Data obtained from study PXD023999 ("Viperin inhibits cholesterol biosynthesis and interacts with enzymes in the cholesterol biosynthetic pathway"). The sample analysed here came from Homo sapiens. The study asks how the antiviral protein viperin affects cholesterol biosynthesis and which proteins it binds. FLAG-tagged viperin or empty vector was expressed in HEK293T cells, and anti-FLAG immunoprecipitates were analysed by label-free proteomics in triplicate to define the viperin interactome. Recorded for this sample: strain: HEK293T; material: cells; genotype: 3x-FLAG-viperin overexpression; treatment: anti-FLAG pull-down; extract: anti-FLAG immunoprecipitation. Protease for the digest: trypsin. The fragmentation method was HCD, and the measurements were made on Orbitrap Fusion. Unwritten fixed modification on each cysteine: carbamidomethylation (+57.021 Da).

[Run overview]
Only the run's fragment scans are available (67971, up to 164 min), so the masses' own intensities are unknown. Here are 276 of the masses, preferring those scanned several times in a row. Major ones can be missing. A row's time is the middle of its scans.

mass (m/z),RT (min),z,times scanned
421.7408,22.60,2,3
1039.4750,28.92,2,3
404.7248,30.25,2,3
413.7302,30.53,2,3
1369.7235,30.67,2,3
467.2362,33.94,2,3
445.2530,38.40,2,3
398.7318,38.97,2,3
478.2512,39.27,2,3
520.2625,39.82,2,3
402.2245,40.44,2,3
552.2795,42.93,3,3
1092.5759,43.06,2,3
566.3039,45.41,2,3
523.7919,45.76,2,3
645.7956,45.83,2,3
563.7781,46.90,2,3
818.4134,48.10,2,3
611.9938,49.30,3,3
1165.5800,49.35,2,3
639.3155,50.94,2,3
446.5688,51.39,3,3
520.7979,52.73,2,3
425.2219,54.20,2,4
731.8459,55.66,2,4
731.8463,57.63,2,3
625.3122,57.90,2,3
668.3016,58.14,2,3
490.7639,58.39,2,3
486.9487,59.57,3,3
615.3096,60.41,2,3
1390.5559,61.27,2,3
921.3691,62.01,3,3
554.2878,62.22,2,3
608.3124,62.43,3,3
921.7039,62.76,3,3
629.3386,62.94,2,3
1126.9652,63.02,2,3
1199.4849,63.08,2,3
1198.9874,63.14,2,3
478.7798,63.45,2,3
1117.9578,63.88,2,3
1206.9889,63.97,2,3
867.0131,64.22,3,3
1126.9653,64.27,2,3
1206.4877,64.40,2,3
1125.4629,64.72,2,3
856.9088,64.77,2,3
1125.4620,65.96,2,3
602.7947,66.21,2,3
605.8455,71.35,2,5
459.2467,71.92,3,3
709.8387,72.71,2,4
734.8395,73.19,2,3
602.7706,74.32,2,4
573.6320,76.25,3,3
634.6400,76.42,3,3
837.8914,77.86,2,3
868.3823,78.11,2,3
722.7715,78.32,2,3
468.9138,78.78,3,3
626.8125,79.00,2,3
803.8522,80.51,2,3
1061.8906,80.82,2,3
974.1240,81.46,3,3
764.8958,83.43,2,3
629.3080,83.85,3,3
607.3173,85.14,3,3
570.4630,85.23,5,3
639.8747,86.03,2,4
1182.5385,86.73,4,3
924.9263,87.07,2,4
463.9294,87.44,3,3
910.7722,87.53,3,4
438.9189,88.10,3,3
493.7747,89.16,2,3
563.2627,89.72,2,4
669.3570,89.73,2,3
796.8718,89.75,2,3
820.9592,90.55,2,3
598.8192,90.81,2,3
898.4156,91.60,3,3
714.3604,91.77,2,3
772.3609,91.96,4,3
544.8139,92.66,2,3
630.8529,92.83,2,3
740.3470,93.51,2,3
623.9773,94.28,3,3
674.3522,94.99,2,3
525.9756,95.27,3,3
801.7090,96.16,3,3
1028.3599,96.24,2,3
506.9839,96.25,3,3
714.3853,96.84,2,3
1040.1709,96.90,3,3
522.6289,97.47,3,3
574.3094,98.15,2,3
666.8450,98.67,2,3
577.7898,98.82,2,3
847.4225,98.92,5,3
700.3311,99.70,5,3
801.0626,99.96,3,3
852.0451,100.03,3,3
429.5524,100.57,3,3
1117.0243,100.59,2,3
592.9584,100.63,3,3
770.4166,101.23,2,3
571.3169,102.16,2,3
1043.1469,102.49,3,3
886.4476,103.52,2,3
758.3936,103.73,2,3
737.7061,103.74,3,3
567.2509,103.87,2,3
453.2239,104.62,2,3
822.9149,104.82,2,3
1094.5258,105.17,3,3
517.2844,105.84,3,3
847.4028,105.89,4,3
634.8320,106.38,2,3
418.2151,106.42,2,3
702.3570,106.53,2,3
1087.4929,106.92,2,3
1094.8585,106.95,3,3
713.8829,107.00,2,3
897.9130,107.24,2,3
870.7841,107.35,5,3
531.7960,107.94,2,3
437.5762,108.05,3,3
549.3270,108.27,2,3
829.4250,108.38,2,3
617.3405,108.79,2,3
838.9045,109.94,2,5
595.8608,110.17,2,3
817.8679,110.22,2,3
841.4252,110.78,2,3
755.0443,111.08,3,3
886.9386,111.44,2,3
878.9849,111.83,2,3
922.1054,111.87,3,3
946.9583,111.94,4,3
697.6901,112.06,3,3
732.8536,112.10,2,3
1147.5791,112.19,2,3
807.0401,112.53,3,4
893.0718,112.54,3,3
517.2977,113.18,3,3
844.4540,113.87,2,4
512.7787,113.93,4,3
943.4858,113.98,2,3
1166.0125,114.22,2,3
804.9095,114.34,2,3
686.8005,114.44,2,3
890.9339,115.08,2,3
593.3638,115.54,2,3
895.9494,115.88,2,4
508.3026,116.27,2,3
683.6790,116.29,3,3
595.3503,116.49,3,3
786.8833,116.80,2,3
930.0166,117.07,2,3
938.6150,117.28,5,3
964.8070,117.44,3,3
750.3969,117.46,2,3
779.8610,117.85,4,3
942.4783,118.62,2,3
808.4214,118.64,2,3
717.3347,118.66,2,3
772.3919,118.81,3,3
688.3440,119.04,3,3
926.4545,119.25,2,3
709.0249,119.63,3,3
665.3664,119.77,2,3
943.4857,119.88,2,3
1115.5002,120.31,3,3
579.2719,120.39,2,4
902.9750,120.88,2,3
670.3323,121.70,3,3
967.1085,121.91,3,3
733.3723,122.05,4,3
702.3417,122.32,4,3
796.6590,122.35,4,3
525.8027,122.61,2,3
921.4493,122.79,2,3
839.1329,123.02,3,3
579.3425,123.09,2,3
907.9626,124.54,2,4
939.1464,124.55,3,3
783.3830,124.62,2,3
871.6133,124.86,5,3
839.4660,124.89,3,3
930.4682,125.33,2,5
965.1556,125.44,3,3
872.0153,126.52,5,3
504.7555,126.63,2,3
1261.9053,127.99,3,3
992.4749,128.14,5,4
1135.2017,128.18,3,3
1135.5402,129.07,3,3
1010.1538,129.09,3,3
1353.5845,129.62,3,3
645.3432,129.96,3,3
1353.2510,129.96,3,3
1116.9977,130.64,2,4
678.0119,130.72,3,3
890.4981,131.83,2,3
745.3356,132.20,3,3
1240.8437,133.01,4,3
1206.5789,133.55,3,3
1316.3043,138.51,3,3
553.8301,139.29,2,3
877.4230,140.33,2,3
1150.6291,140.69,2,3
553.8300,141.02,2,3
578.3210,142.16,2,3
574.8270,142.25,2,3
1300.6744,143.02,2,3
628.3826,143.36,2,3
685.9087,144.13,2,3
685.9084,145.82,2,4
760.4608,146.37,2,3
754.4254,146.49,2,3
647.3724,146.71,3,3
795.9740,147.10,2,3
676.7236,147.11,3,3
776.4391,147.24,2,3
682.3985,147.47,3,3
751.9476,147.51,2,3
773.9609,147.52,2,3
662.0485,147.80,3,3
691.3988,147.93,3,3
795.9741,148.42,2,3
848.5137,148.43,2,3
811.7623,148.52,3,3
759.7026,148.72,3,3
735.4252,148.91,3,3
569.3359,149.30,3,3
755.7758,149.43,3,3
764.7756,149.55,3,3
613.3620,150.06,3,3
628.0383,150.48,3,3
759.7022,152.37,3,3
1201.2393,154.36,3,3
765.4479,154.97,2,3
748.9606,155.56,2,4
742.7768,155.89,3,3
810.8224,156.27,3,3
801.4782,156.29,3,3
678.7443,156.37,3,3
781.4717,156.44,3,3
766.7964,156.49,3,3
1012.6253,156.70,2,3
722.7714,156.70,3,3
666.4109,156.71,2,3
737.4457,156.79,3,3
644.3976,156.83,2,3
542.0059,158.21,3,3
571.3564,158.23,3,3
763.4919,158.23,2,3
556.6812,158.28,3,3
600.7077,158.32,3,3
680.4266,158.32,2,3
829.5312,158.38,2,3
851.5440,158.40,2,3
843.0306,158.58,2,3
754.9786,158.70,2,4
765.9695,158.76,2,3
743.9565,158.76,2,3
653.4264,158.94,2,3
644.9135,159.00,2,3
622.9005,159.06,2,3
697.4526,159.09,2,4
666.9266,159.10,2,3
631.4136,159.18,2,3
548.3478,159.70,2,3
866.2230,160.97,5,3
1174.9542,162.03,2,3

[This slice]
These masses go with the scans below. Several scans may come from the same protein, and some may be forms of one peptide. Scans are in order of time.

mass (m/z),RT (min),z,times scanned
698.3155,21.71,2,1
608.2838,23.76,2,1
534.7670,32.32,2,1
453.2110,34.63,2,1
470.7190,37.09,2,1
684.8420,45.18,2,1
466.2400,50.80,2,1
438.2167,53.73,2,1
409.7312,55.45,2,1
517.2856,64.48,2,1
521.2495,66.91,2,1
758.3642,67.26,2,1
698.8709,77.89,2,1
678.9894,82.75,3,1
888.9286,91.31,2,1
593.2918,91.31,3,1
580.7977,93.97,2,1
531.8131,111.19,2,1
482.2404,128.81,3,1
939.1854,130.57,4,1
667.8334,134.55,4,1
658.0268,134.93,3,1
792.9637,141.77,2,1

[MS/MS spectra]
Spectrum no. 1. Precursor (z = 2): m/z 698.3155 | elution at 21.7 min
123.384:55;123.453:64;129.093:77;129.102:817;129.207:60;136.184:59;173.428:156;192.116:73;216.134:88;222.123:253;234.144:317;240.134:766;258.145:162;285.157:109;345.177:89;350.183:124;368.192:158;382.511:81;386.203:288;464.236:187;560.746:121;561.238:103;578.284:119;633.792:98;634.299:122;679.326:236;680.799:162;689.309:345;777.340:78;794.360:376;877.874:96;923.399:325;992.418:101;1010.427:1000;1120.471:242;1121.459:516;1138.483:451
Annotation:
ion	m/z
y2 +SK	234.144
y4 +TE	464.236
y5 +N	578.284
y6 +T	679.326
y7 +D	794.360
y8 +E	923.399
y9 +S	1010.427
y10 +Q	1138.483
y11++ +K	633.792
b2 +EK	258.145
b3 +Q	386.203
y1-H2O	129.102
y2-H2O	216.134
y3-H2O	345.177
y7-NH3	777.340
y9-H2O	992.418
y10-H2O	1120.471
y10-NH3	1121.459
y10-H2O++	560.746
y10-NH3++	561.238
b2-H2O	240.134
b3-H2O	368.192
prec-H2O++	689.309
y11++ iso1	634.299
Putative peptide: EKQSEDTNTESK (99%)
From: Luc7-like protein 3 (LUC7L3, O95232)

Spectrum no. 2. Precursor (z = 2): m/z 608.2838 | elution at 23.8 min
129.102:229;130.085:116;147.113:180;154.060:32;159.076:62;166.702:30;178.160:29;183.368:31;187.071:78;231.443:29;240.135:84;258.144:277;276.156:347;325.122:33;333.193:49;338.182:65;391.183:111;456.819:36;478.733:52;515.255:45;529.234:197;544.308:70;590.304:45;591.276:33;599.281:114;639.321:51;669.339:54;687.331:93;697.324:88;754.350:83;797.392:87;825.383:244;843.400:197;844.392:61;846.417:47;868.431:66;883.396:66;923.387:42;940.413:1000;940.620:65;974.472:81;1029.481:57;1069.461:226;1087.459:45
Annotation:
ion	m/z
y1 +K	147.113
y2 +E	276.156
y3 +N(deam)	391.183
y6 +PAQ	687.331
y9++ +GER	515.255
b2 +GE	187.071
b5 +GER	529.234
b7 +PA	697.324
b8 +Q	825.383
b9 +N(deam)	940.413
b10 +E	1069.461
y1-H2O	129.102
y1-NH3	130.085
y2-H2O	258.144
b9-NH3	923.387
a2	159.076
a8	797.392
prec-H2O++	599.281
Putative peptide: GEGERPAQN(deam)EK (99%)
From: Heterogeneous nuclear ribonucleoprotein M (HNRNPM, P52272)

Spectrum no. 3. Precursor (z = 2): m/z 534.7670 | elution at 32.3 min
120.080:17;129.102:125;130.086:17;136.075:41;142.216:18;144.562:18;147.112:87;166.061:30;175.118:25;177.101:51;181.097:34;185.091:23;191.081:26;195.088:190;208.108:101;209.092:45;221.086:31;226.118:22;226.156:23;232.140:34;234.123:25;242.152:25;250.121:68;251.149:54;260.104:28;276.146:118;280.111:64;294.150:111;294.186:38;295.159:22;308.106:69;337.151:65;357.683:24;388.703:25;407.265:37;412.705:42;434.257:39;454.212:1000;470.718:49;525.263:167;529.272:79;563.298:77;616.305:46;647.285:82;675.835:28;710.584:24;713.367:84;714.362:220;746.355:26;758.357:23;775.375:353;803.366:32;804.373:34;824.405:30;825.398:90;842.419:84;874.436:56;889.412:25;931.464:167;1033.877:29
Annotation:
ion	m/z
y1 +K	147.112
y3 +MR	434.257
y4 +E	563.298
y6 +PD	775.375
y7 +V	874.436
y8 +G	931.464
b2 +HG	195.088
b3 +V	294.150
y1-H2O	129.102
y1-NH3	130.086
y6-NH3	758.357
b3-H2O	276.146
Putative peptide: HGVPDEMRK (99%)
From: Protein MMS22-like (MMS22L, Q6ZRQ5)

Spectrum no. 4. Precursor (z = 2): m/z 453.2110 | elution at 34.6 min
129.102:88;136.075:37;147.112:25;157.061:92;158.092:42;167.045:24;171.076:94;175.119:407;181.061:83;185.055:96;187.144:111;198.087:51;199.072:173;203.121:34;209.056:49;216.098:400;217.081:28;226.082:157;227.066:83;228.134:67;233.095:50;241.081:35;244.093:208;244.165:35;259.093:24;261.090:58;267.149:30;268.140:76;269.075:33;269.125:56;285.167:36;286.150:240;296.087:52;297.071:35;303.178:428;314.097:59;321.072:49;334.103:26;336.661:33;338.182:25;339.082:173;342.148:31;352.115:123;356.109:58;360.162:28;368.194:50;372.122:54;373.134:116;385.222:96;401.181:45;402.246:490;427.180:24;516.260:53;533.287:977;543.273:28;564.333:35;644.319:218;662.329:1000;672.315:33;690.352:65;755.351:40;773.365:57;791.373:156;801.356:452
Annotation:
ion	m/z
y1 +R	175.119
y2 +Q	303.178
y3 +V	402.246
y4 +M	533.287
y4++	267.149
y5 +E	662.329
y6 +E	791.373
b2 +NE	244.093
b3 +E	373.134
y1-NH3	158.092
y2-H2O	285.167
y2-NH3	286.150
y3-NH3	385.222
y4-NH3	516.260
y5-H2O	644.319
y6-H2O	773.365
b2-H2O	226.082
b2-NH3	227.066
b3-NH3	356.109
a2	216.098
int(VQ)	228.134
int(EM-CO)	233.095
int(EE-H2O)	241.081
int(EE)	259.093
int(EM)	261.090
int(EMV-H2O)	342.148
int(EMV)	360.162
Putative peptide: NEEMVQR (99%)
From: Protein MMS22-like (MMS22L, Q6ZRQ5)

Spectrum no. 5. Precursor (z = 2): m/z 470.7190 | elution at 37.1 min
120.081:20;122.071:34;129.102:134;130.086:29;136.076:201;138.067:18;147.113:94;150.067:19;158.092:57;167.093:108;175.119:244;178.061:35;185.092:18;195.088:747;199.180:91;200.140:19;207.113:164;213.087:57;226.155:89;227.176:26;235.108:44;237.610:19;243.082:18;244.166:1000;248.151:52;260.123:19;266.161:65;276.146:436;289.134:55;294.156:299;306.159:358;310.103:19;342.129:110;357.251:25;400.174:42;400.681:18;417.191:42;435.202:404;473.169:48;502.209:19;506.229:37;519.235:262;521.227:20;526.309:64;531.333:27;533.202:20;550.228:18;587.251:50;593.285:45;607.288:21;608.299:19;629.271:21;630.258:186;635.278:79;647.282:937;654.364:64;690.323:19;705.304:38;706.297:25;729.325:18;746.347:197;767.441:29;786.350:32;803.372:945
Compared with scan 3, the neutral mass is about 128.10 Da lighter. The peaks in common include that scan's b2 and b3. Moved by the same mass: scan 3's y3 to 306.159 (y2 here), y4 to 435.202 (y3 here), y6 to 647.282 (y5 here), y7 to 746.347 (y6 here), y8 to 803.372 (y7 here).
Annotation:
ion	m/z
y1 +R	175.119
y2 +M	306.159
y3 +E	435.202
y4 +D	550.228
y5 +P	647.282
y6 +V	746.347
y7 +G	803.372
b2 +HG	195.088
b3 +V	294.156
b6 +PDE	635.278
y1-NH3	158.092
y2-NH3	289.134
y3-H2O	417.191
y4-NH3	533.202
y5-H2O	629.271
y5-NH3	630.258
y6-NH3	729.325
y7-NH3	786.350
b3-H2O	276.146
a2	167.093
a3	266.161
a6	607.288
int(PD-CO)	185.092
int(PD)	213.087
int(PDE)	342.129
int(PDEM)	473.169
Putative peptide: HGVPDEMR (99%)
From: Protein MMS22-like (MMS22L, Q6ZRQ5)

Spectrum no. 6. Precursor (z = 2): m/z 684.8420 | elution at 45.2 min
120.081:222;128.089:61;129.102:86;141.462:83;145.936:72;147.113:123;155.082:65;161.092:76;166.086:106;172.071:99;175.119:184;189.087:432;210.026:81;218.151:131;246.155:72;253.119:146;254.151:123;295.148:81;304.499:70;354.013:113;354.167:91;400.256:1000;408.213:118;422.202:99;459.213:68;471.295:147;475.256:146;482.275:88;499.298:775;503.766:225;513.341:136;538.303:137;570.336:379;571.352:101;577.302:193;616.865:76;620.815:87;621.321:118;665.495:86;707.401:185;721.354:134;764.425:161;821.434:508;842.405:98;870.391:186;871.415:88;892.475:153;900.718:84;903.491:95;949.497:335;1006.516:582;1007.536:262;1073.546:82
Annotation:
ion	m/z
y1 +R	175.119
y2 +A	246.155
y5 +PGV	499.298
y6 +A	570.336
y7 +H	707.401
y8 +G	764.425
y9 +G	821.434
y10 +A	892.475
y11 +G	949.497
y11++	475.256
y12 +G	1006.516
y12++	503.766
y13++ +F	577.302
y14++ +S	620.815
b11	870.391
y5-NH3	482.275
int(PG)	155.082
int(PGV)	254.151
immonium F	120.081
y14++ iso1	621.321
Putative peptide: AGSFGGAGGHAPGVAR (99%)
From: Heterogeneous nuclear ribonucleoprotein M (HNRNPM, P52272)

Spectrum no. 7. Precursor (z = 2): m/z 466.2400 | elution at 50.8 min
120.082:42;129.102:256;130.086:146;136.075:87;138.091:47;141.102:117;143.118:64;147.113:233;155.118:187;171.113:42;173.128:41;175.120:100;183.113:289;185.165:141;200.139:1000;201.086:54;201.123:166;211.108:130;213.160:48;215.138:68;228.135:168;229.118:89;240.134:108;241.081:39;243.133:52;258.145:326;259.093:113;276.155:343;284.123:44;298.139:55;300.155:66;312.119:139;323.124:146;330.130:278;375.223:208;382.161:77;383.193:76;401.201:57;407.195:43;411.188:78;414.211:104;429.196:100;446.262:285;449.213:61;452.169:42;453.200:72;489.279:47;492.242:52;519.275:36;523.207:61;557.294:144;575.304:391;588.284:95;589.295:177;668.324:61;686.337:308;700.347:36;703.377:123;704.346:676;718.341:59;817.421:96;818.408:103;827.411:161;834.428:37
Annotation:
ion	m/z
y1 +K	147.113
y2 +E	276.155
y3 +V	375.223
y4 +A	446.262
y5 +E	575.304
y6 +E	704.346
b2 +NL	228.135
y1-H2O	129.102
y1-NH3	130.086
y2-H2O	258.145
y5-H2O	557.294
y6-H2O	686.337
b2-NH3	211.108
a2	200.139
int(AV-CO)	143.118
int(AV)	171.113
int(EA)	201.086
int(VE-CO)	201.123
int(LE-CO)	215.138
int(VE)	229.118
int(EE-H2O)	241.081
int(LE)	243.133
int(EE)	259.093
int(EAV)	300.155
int(EEA-H2O)	312.119
int(EEA)	330.130
int(EEAV)	429.196
Putative peptide: NLEEAVEK (99%)
From: Protein MMS22-like (MMS22L, Q6ZRQ5)

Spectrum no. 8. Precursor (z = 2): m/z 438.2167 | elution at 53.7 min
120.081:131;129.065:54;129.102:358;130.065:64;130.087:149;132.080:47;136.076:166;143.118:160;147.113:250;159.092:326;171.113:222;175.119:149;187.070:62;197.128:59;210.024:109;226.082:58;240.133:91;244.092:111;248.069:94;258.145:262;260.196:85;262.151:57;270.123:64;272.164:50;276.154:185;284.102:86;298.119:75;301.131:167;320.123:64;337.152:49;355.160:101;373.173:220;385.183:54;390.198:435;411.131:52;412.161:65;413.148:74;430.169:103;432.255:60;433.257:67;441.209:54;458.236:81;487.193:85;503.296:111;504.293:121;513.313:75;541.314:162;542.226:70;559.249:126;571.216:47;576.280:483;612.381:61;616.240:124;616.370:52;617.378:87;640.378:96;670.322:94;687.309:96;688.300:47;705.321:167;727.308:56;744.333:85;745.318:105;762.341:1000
Annotation:
ion	m/z
y1 +K	147.113
y2 +E	276.154
y3 +N	390.198
y4 +W	576.280
y5 +E	705.321
y6 +G	762.341
b2 +LG	171.113
y1-H2O	129.102
y1-NH3	130.087
y2-H2O	258.145
y3-NH3	373.173
y4-NH3	559.249
y5-H2O	687.309
y5-NH3	688.300
y6-H2O	744.333
y6-NH3	745.318
a2	143.118
a3	272.164
int(GE)	187.070
int(NE-H2O)	226.082
int(NE)	244.092
int(WN)	301.131
int(EWN-H2O)	412.161
int(EWN)	430.169
int(GEWN)	487.193
immonium W	159.092
Putative peptide: LGEWNEK (99%)
From: Tumor protein D54 (TPD52L2, O43399)

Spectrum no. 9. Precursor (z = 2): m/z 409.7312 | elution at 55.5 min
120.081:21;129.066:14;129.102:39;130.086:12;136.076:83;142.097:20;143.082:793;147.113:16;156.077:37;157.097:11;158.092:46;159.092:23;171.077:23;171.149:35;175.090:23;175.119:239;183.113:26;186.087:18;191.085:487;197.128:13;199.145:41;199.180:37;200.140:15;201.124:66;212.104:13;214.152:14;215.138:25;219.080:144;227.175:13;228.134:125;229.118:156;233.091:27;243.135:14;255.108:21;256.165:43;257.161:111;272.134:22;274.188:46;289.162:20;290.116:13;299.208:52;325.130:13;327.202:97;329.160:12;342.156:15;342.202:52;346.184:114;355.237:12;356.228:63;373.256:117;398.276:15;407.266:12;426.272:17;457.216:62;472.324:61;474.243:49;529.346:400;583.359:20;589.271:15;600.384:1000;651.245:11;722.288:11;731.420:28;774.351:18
Annotation:
ion	m/z
y1 +R	175.119
y2 +V	274.188
y3 +V	373.256
y4 +V	472.324
y5 +G	529.346
y6 +A	600.384
y7 +M	731.420
b2 +SM	219.080
b3 +A	290.116
y1-NH3	158.092
y2-NH3	257.161
y3-NH3	356.228
y6-NH3	583.359
a2	191.085
int(AG)	129.066
int(GV-CO)	129.102
int(GV)	157.097
int(VV-CO)	171.149
int(VV)	199.145
int(AGV)	228.134
int(GVV)	256.165
int(AGVV)	327.202
int(GVVV)	355.237
Putative peptide: SMAGVVVR (99%)
From: Heterogeneous nuclear ribonucleoprotein M (HNRNPM, P52272)

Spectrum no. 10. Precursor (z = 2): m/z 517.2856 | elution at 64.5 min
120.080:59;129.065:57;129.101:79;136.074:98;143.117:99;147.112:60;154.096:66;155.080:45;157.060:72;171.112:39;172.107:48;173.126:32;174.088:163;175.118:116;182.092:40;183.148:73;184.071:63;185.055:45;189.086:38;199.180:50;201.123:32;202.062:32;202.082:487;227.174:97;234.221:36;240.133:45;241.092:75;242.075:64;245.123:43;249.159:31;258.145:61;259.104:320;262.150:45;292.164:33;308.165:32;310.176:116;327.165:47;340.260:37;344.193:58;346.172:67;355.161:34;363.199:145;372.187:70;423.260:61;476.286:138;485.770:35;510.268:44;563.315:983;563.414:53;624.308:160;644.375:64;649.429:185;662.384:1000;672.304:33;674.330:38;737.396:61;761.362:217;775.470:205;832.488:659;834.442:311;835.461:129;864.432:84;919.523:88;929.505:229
Annotation:
ion	m/z
y1 +R	175.118
y2 +S	262.150
y3 +T	363.199
y4 +I	476.286
y5 +S	563.315
y6 +V	662.384
y7 +L	775.470
y8 +G	832.488
y9 +S	919.523
b2 +NS	202.082
b3 +G	259.104
b4 +L	372.187
y2-NH3	245.123
y3-NH3	346.172
y6-H2O	644.375
b2-H2O	184.071
b2-NH3	185.055
b3-H2O	241.092
b3-NH3	242.075
b4-NH3	355.161
a2	174.088
a4	344.193
int(GL-CO)	143.117
int(GL)	171.112
int(TS)	189.086
int(SI)	201.123
int(SGL-H2O)	240.133
int(SGL)	258.145
Putative peptide: NSGLVSITSR (99%)
From: Nuclear pore complex protein Nup133 (NUP133, Q8WUM0)

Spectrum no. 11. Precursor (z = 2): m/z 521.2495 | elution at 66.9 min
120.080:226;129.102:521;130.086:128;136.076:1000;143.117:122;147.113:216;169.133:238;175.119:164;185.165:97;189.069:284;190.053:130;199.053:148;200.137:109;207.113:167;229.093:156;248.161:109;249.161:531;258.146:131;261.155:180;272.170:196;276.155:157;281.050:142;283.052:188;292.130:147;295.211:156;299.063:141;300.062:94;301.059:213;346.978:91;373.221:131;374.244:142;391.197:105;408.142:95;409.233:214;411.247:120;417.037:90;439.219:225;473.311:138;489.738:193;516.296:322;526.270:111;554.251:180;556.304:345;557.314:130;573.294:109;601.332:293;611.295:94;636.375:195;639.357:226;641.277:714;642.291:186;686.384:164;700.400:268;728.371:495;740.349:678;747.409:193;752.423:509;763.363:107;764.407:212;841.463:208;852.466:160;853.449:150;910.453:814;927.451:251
Annotation:
ion	m/z
y1 +K	147.113
y2 +E	276.155
y3 +Y	439.219
y4 +D	554.251
y5 +S	641.277
y6 +V	740.349
y8 +GI	910.453
b2 +MG	189.069
y1-H2O	129.102
y1-NH3	130.086
y2-H2O	258.146
int(DYE)	408.142
immonium Y	136.076
Putative peptide: MGIVSDYEK (99%)
From: Ubiquitin-like modifier-activating enzyme 5 (UBA5, Q9GZZ9)

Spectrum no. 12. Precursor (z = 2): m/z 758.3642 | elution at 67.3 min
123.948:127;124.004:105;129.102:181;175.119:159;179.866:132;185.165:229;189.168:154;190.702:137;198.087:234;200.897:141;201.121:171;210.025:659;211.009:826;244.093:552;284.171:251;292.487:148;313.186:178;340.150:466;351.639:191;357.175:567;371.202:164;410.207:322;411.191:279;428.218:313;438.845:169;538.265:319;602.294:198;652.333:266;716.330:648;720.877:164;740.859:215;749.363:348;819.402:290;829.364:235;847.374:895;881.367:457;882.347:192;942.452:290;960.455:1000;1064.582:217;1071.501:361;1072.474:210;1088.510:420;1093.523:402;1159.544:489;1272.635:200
Annotation:
ion	m/z
y2 +HK	284.171
y3 +S	371.202
y6 +SSG	602.294
y7 +N	716.330
y8 +M	847.374
y9 +L	960.455
y11 +AQ	1159.544
y12 +L	1272.635
b2 +QD	244.093
b3 +L	357.175
b4 +A	428.218
b10	1088.510
y1-H2O	129.102
y8-H2O	829.364
y9-H2O	942.452
y10-NH3	1071.501
b3-NH3	340.150
b4-H2O	410.207
b4-NH3	411.191
b5-H2O	538.265
b6-NH3	652.333
prec-H2O++	749.363
int(LAQ)	313.186
Putative peptide: QDLAQLMNSSGSHK (99%)
From: COP9 signalosome complex subunit 4 (COPS4, Q9BT78)

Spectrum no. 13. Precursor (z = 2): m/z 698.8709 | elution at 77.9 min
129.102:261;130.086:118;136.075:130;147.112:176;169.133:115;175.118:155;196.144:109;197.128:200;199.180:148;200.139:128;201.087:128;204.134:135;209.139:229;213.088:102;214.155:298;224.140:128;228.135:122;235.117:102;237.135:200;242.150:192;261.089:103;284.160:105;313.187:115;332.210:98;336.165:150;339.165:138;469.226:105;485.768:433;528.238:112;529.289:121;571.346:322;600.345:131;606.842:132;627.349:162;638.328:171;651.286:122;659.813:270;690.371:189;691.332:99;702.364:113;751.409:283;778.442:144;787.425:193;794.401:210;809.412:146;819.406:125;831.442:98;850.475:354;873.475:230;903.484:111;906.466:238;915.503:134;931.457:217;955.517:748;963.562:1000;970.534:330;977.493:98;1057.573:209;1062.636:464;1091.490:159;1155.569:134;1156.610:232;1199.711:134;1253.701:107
Annotation:
ion	m/z
y1 +K	147.112
y5	571.346
y7 +SE	787.425
y9 +PA	955.517
y11 +AE	1155.569
b2 +QL	242.150
b3 +A	313.187
y1-H2O	129.102
y1-NH3	130.086
b2-H2O	224.140
a2	214.155
Putative peptide: QLAEPASEPDVLK (99%)
From: MAX gene-associated protein (MGA, Q8IWI9)

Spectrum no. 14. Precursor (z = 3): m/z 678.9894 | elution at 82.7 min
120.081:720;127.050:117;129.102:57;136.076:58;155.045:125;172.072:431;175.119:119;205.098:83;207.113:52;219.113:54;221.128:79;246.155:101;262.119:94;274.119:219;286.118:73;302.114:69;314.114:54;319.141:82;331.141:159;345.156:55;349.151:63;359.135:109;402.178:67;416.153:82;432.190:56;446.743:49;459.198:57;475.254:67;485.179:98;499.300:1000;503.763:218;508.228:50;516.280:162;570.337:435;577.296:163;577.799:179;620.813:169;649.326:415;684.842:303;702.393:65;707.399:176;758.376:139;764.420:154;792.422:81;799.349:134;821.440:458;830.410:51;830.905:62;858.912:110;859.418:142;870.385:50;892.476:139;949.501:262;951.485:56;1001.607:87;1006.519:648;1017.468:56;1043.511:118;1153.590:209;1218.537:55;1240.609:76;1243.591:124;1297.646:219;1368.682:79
Relative to scan 6, the neutral mass is about 666.28 Da heavier. Recurring here: that scan's y9, y10, y11, y11++, y12, y12++, y13++ and y14++.
Annotation:
ion	m/z
y1 +R	175.119
y2 +A	246.155
y5 +PGV	499.300
y6 +A	570.337
y7 +H	707.399
y8 +G	764.420
y9 +G	821.440
y10 +A	892.476
y10++	446.743
y11 +G	949.501
y11++	475.254
y12 +G	1006.519
y12++	503.763
y13 +F	1153.590
y13++	577.296
y14 +S	1240.609
y14++	620.813
y15 +G	1297.646
y15++	649.326
y16 +A	1368.682
y16++	684.842
y17++ +F	758.376
y19++ +GS	830.410
y20++ +G	858.912
b2 +GN	172.072
b3 +F	319.141
b2-NH3	155.045
b3-NH3	302.114
b4-NH3	359.135
b5-NH3	416.153
int(FG)	205.098
int(FA)	219.113
int(NF)	262.119
int(FGGS)	349.151
immonium F	120.081
y13++ iso1	577.799
y19++ iso1	830.905
y20++ iso1	859.418
Putative peptide: GNFGGSFAGSFGGAGGHAPGVAR (99%)
From: Heterogeneous nuclear ribonucleoprotein M (HNRNPM, P52272)

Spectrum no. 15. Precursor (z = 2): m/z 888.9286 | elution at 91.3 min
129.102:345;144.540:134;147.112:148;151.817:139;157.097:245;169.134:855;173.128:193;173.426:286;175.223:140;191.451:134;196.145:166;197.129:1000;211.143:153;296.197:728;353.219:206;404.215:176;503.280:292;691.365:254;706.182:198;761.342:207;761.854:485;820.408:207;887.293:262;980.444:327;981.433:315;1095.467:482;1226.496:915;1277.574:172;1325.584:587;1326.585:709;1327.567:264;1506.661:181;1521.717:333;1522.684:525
Annotation:
ion	m/z
y1 +K	147.112
y3 +QE	404.215
y4 +V	503.280
y6 +ST	691.365
y7 +E	820.408
y8 +C	980.444
y9 +D	1095.467
y10 +M	1226.496
y11 +V	1325.584
y13 +PV	1521.717
y13++	761.342
b2 +GV	157.097
b4 +VP	353.219
a2	129.102
int(VP-CO)	169.134
int(VP)	197.129
int(VVP)	296.197
y11 iso1	1326.585
Putative peptide: GVVPVVMDCESTVQEK (99%)
From: Condensin-2 complex subunit D3 (NCAPD3, P42695)

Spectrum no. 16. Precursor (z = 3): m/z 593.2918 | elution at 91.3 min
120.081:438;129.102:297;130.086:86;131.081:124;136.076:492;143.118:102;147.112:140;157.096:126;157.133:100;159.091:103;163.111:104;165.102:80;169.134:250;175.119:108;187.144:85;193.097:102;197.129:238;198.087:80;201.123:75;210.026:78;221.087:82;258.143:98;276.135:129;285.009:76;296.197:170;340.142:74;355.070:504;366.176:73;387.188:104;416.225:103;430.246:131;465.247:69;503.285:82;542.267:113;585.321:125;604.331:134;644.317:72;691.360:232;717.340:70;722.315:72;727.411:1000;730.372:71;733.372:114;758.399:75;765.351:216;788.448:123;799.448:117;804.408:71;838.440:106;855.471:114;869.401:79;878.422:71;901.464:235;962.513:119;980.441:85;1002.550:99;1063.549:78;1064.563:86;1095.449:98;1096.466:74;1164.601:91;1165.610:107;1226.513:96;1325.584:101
Annotation:
ion	m/z
y1 +K	147.112
y4 +VQE	503.285
y5 +T	604.331
y6 +S	691.360
y8 +CE	980.441
y9 +D	1095.449
y10 +M	1226.513
y11 +V	1325.584
b2 +GV	157.096
y1-NH3	130.086
y2-H2O	258.143
y3-NH3	387.188
a2	129.102
Putative peptide: GVVPVVMDCESTVQEK isolated at M+1 (99%)
From: Condensin-2 complex subunit D3 (NCAPD3, P42695)

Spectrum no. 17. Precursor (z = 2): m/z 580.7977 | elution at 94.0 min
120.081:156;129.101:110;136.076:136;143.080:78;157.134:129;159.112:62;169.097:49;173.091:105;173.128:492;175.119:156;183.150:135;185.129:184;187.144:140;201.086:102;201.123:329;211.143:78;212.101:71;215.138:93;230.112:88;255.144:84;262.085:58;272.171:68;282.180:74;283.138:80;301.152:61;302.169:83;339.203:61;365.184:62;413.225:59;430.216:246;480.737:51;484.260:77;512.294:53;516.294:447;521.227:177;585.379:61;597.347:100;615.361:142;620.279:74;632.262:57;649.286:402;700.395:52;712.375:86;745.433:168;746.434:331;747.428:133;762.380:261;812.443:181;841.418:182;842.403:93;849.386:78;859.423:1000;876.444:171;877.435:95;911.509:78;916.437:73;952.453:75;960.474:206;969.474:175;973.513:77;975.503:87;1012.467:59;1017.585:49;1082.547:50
Annotation:
ion	m/z
y1 +R	175.119
y3 +WC	521.227
y4 +Q	649.286
y5 +L	762.380
y6 +P	859.423
y6++	430.216
y7 +T	960.474
y7++	480.737
b2 +SL	201.123
b3 +T	302.169
y4-NH3	632.262
y6-NH3	842.403
a2	173.128
int(PLQ)	339.203
Putative peptide: SLTPLQWCR (99%)
From: SLAIN motif-containing protein 1 (SLAIN1, Q8ND83)

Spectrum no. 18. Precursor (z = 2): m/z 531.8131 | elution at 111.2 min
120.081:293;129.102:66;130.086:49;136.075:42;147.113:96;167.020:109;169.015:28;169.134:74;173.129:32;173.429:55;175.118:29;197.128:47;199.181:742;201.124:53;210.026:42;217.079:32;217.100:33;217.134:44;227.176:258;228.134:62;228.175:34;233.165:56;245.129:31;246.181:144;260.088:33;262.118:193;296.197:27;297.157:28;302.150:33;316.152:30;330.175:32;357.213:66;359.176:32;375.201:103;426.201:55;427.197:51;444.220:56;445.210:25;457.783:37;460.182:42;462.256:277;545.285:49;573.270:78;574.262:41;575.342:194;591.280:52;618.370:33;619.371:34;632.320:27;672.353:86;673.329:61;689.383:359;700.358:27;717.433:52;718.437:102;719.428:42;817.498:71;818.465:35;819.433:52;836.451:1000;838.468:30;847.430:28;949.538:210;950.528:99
Annotation:
ion	m/z
y1 +K	147.113
y2 +V	246.181
y4 +SE	462.256
y5 +L	575.342
y6 +N	689.383
y7 +F	836.451
y8 +L	949.538
b2 +LL	227.176
y1-H2O	129.102
y1-NH3	130.086
y3-H2O	357.213
y6-NH3	672.353
y7-NH3	819.433
a2	199.181
int(LS-CO)	173.129
int(LS)	201.124
int(NL)	228.134
int(FN)	262.118
int(SEV)	316.152
int(LFN)	375.201
immonium F	120.081
Putative peptide: LLFNLSEVK (99%)
From: Protein MMS22-like (MMS22L, Q6ZRQ5)

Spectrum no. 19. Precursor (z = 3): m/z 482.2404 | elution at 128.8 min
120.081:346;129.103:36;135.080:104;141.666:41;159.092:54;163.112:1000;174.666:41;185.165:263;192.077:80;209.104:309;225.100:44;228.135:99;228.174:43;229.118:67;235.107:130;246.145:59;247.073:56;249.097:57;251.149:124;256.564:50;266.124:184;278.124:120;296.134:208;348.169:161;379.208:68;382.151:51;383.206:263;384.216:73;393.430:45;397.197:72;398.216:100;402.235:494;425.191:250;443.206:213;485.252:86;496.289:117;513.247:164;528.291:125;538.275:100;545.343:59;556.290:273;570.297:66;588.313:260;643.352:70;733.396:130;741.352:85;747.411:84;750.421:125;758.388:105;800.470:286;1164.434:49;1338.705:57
Annotation:
ion	m/z
y2 +QV	246.145
y3 +H	383.206
y4 +I	496.289
y5 +F	643.352
y6 +D	758.388
b2 +AH	209.104
b3 +S	296.134
b4 +F	443.206
b5 +L	556.290
y2-H2O	228.135
y2-NH3	229.118
y6-NH3	741.352
b3-H2O	278.124
b4-H2O	425.191
b5-H2O	538.275
a5	528.291
int(IHQ)	379.208
int(HSFL)	485.252
int(DFIH)	513.247
immonium F	120.081
Putative peptide: AHSFLMDFIHQV (99%)
From: Nuclear pore complex protein Nup133 (NUP133, Q8WUM0)

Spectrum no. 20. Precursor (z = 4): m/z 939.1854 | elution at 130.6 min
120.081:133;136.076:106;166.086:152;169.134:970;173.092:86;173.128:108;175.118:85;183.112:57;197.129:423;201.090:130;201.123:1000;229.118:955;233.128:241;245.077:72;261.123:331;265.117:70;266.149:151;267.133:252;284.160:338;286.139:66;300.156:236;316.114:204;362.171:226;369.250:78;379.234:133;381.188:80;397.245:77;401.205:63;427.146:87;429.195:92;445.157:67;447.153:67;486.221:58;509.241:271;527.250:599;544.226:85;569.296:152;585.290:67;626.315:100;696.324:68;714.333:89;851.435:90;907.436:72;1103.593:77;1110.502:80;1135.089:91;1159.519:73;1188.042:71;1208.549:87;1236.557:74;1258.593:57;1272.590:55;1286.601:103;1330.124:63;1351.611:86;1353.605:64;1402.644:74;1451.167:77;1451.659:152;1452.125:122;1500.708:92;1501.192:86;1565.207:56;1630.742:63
Annotation: none
Putative peptide: not identified

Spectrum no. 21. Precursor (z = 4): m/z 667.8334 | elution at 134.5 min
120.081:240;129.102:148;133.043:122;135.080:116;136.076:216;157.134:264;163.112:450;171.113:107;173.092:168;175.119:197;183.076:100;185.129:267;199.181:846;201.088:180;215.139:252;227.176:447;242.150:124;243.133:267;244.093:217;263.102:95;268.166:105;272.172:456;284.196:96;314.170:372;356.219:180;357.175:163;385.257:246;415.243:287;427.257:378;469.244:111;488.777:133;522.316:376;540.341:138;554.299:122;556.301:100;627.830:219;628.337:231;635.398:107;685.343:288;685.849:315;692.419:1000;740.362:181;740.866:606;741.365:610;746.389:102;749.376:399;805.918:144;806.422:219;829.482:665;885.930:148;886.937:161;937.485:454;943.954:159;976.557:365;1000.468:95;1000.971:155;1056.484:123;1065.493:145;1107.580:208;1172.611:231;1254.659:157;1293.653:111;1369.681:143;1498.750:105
Annotation:
ion	m/z
y1 +R	175.119
y2 +P	272.172
y3 +L	385.257
y4 +H	522.316
y5 +I	635.398
y6 +G	692.419
y7 +H	829.482
y7++	415.243
y8 +F	976.557
y8++	488.777
y9 +M	1107.580
y9++	554.299
y10 +F	1254.659
y10++	627.830
y11 +D	1369.681
y11++	685.343
y12++ +Q	749.376
y13++ +I	805.918
y14++ +C	885.930
y16++ +ND	1000.468
b2 +IL	227.176
b3 +E	356.219
b4 +A	427.257
b5 +I	540.341
y12-NH3++	740.866
y17-NH3++	1056.484
b18-NH3++	1065.493
a2	199.181
int(AI-CO)	157.134
int(GI)	171.113
int(EA-CO)	173.092
int(EA-H2O)	183.076
int(AI)	185.129
int(EA)	201.088
int(LE-CO)	215.139
int(IQ)	242.150
int(LE)	243.133
int(EN)	244.093
int(DF)	263.102
int(LEA)	314.170
int(IEN)	357.175
immonium F	120.081
immonium C(cam)	133.043
y10++ iso1	628.337
y11++ iso1	685.849
y12-NH3++ iso1	741.365
y13++ iso1	806.422
y16++ iso1	1000.971
Putative peptide: ILEAIENDCIQDFMFHGIHLPR (99%)
From: Condensin-2 complex subunit G2 (NCAPG2, Q86XI2)

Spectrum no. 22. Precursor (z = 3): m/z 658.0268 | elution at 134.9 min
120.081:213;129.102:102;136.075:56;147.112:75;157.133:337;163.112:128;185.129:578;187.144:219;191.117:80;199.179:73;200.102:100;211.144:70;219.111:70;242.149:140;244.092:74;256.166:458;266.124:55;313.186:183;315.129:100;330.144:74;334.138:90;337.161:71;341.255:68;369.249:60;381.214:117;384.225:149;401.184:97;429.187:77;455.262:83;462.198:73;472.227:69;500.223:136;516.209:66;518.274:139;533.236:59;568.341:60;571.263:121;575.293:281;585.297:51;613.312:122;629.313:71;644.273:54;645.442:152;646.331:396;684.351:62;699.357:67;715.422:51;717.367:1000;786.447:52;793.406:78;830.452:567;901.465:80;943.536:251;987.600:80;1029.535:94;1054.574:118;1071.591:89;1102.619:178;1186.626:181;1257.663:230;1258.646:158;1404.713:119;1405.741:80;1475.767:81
Annotation:
ion	m/z
y1 +K	147.112
y3 +YA	381.214
y4 +H	518.274
y5 +G	575.293
y6 +A	646.331
y7 +A	717.367
y8 +I	830.452
y9 +L	943.536
y10 +Q	1071.591
y11 +D	1186.626
y12 +A	1257.663
y13 +F	1404.713
y14 +A	1475.767
b2 +IA	185.129
b3 +A	256.166
b4 +L	369.249
b6 +QA	568.341
b7 +F	715.422
b8 +A	786.447
b9 +D	901.465
b10 +Q	1029.535
y1-H2O	129.102
y6-NH3	629.313
y10-NH3	1054.574
y11-NH3++	585.297
y15-H2O++	793.406
a2	157.133
a4	341.255
int(AF-CO)	191.117
int(QA)	200.102
int(AF)	219.111
int(LQ)	242.149
int(DQ)	244.092
int(AGH)	266.124
int(ALQ)	313.186
int(ADQ)	315.129
int(FAD)	334.138
int(AAGH)	337.161
int(AALQ)	384.225
int(AGHY)	429.187
int(FADQ)	462.198
immonium F	120.081
immonium Y	136.075
Putative peptide: IAALQAFADQLIAAGHYAK (99%)
From: Spectrin alpha chain, non-erythrocytic 1 (SPTAN1, Q13813)

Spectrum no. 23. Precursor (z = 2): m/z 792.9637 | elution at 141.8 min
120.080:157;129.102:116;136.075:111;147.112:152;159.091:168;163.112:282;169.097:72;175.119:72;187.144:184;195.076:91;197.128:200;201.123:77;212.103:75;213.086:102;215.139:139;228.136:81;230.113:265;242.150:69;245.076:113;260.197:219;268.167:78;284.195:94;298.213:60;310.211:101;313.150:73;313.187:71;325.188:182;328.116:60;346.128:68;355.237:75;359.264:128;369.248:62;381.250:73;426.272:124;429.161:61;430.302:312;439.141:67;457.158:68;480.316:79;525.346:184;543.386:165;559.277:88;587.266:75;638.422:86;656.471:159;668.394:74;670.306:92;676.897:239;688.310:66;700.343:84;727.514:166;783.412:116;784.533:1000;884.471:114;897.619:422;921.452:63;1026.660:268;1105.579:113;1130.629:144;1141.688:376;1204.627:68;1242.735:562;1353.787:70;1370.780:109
Annotation:
ion	m/z
y1 +K	147.112
y2 +L	260.197
y3 +V	359.264
y4 +A	430.302
y5 +L	543.386
y6 +L	656.471
y7 +A	727.514
y8 +G	784.533
y9 +L	897.619
y10 +E	1026.660
y11 +D	1141.688
y12 +T	1242.735
y13 +Q	1370.780
b2 +LT	215.139
b5 +QTD	559.277
b6 +E	688.310
y1-H2O	129.102
y13-NH3	1353.787
y13-H2O++	676.897
b2-H2O	197.128
b3-H2O	325.188
b6-H2O	670.306
a2	187.144
int(TQ-H2O)	212.103
int(TQ)	230.113
int(LGA)	242.150
int(DE)	245.076
int(LAV)	284.195
int(ALL)	298.213
int(LGAL)	355.237
int(ALLA)	369.248
Putative peptide: LTQTDELGALLAVLK (99%)
From: HEAT repeat-containing protein 6 (HEATR6, Q6AI08)

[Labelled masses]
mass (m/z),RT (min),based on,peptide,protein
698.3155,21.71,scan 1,EKQSEDTNTESK,LUC7L3
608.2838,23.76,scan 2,GEGERPAQN(deam)EK,HNRNPM
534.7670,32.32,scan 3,HGVPDEMRK,MMS22L
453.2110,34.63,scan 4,NEEMVQR,MMS22L
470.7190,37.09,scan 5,HGVPDEMR,MMS22L
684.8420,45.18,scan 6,AGSFGGAGGHAPGVAR,HNRNPM
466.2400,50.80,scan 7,NLEEAVEK,MMS22L
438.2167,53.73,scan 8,LGEWNEK,TPD52L2
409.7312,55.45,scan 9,SMAGVVVR,HNRNPM
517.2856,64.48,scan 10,NSGLVSITSR,NUP133
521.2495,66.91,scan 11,MGIVSDYEK,UBA5
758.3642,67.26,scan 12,QDLAQLMNSSGSHK,COPS4
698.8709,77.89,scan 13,QLAEPASEPDVLK,MGA
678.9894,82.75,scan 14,GNFGGSFAGSFGGAGGHAPGVAR,HNRNPM
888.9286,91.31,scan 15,GVVPVVMDCESTVQEK,NCAPD3
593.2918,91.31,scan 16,GVVPVVMDCESTVQEK isolated at M+1,NCAPD3
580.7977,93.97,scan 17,SLTPLQWCR,SLAIN1
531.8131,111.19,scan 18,LLFNLSEVK,MMS22L
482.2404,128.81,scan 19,AHSFLMDFIHQV,NUP133
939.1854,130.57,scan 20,unknown,-
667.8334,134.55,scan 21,ILEAIENDCIQDFMFHGIHLPR,NCAPG2
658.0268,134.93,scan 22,IAALQAFADQLIAAGHYAK,SPTAN1
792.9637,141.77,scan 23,LTQTDELGALLAVLK,HEATR6

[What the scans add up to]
- Scans 2, 6, 9 and 14: 4 peptides of Heterogeneous nuclear ribonucleoprotein M (HNRNPM, P52272). These scans cover residues 38-48, 225-232 and 628-650 of its 730 residues.
- Scans 3, 4, 5, 7 and 18: 5 peptides of Protein MMS22-like (MMS22L, Q6ZRQ5). These scans cover residues 367-375, 611-617, 840-847 and 859-867 of its 1243 residues.
- Scans 10 and 19: 2 peptides of Nuclear pore complex protein Nup133 (NUP133, Q8WUM0). These scans cover residues 467-476 and 607-618 of its 1156 residues.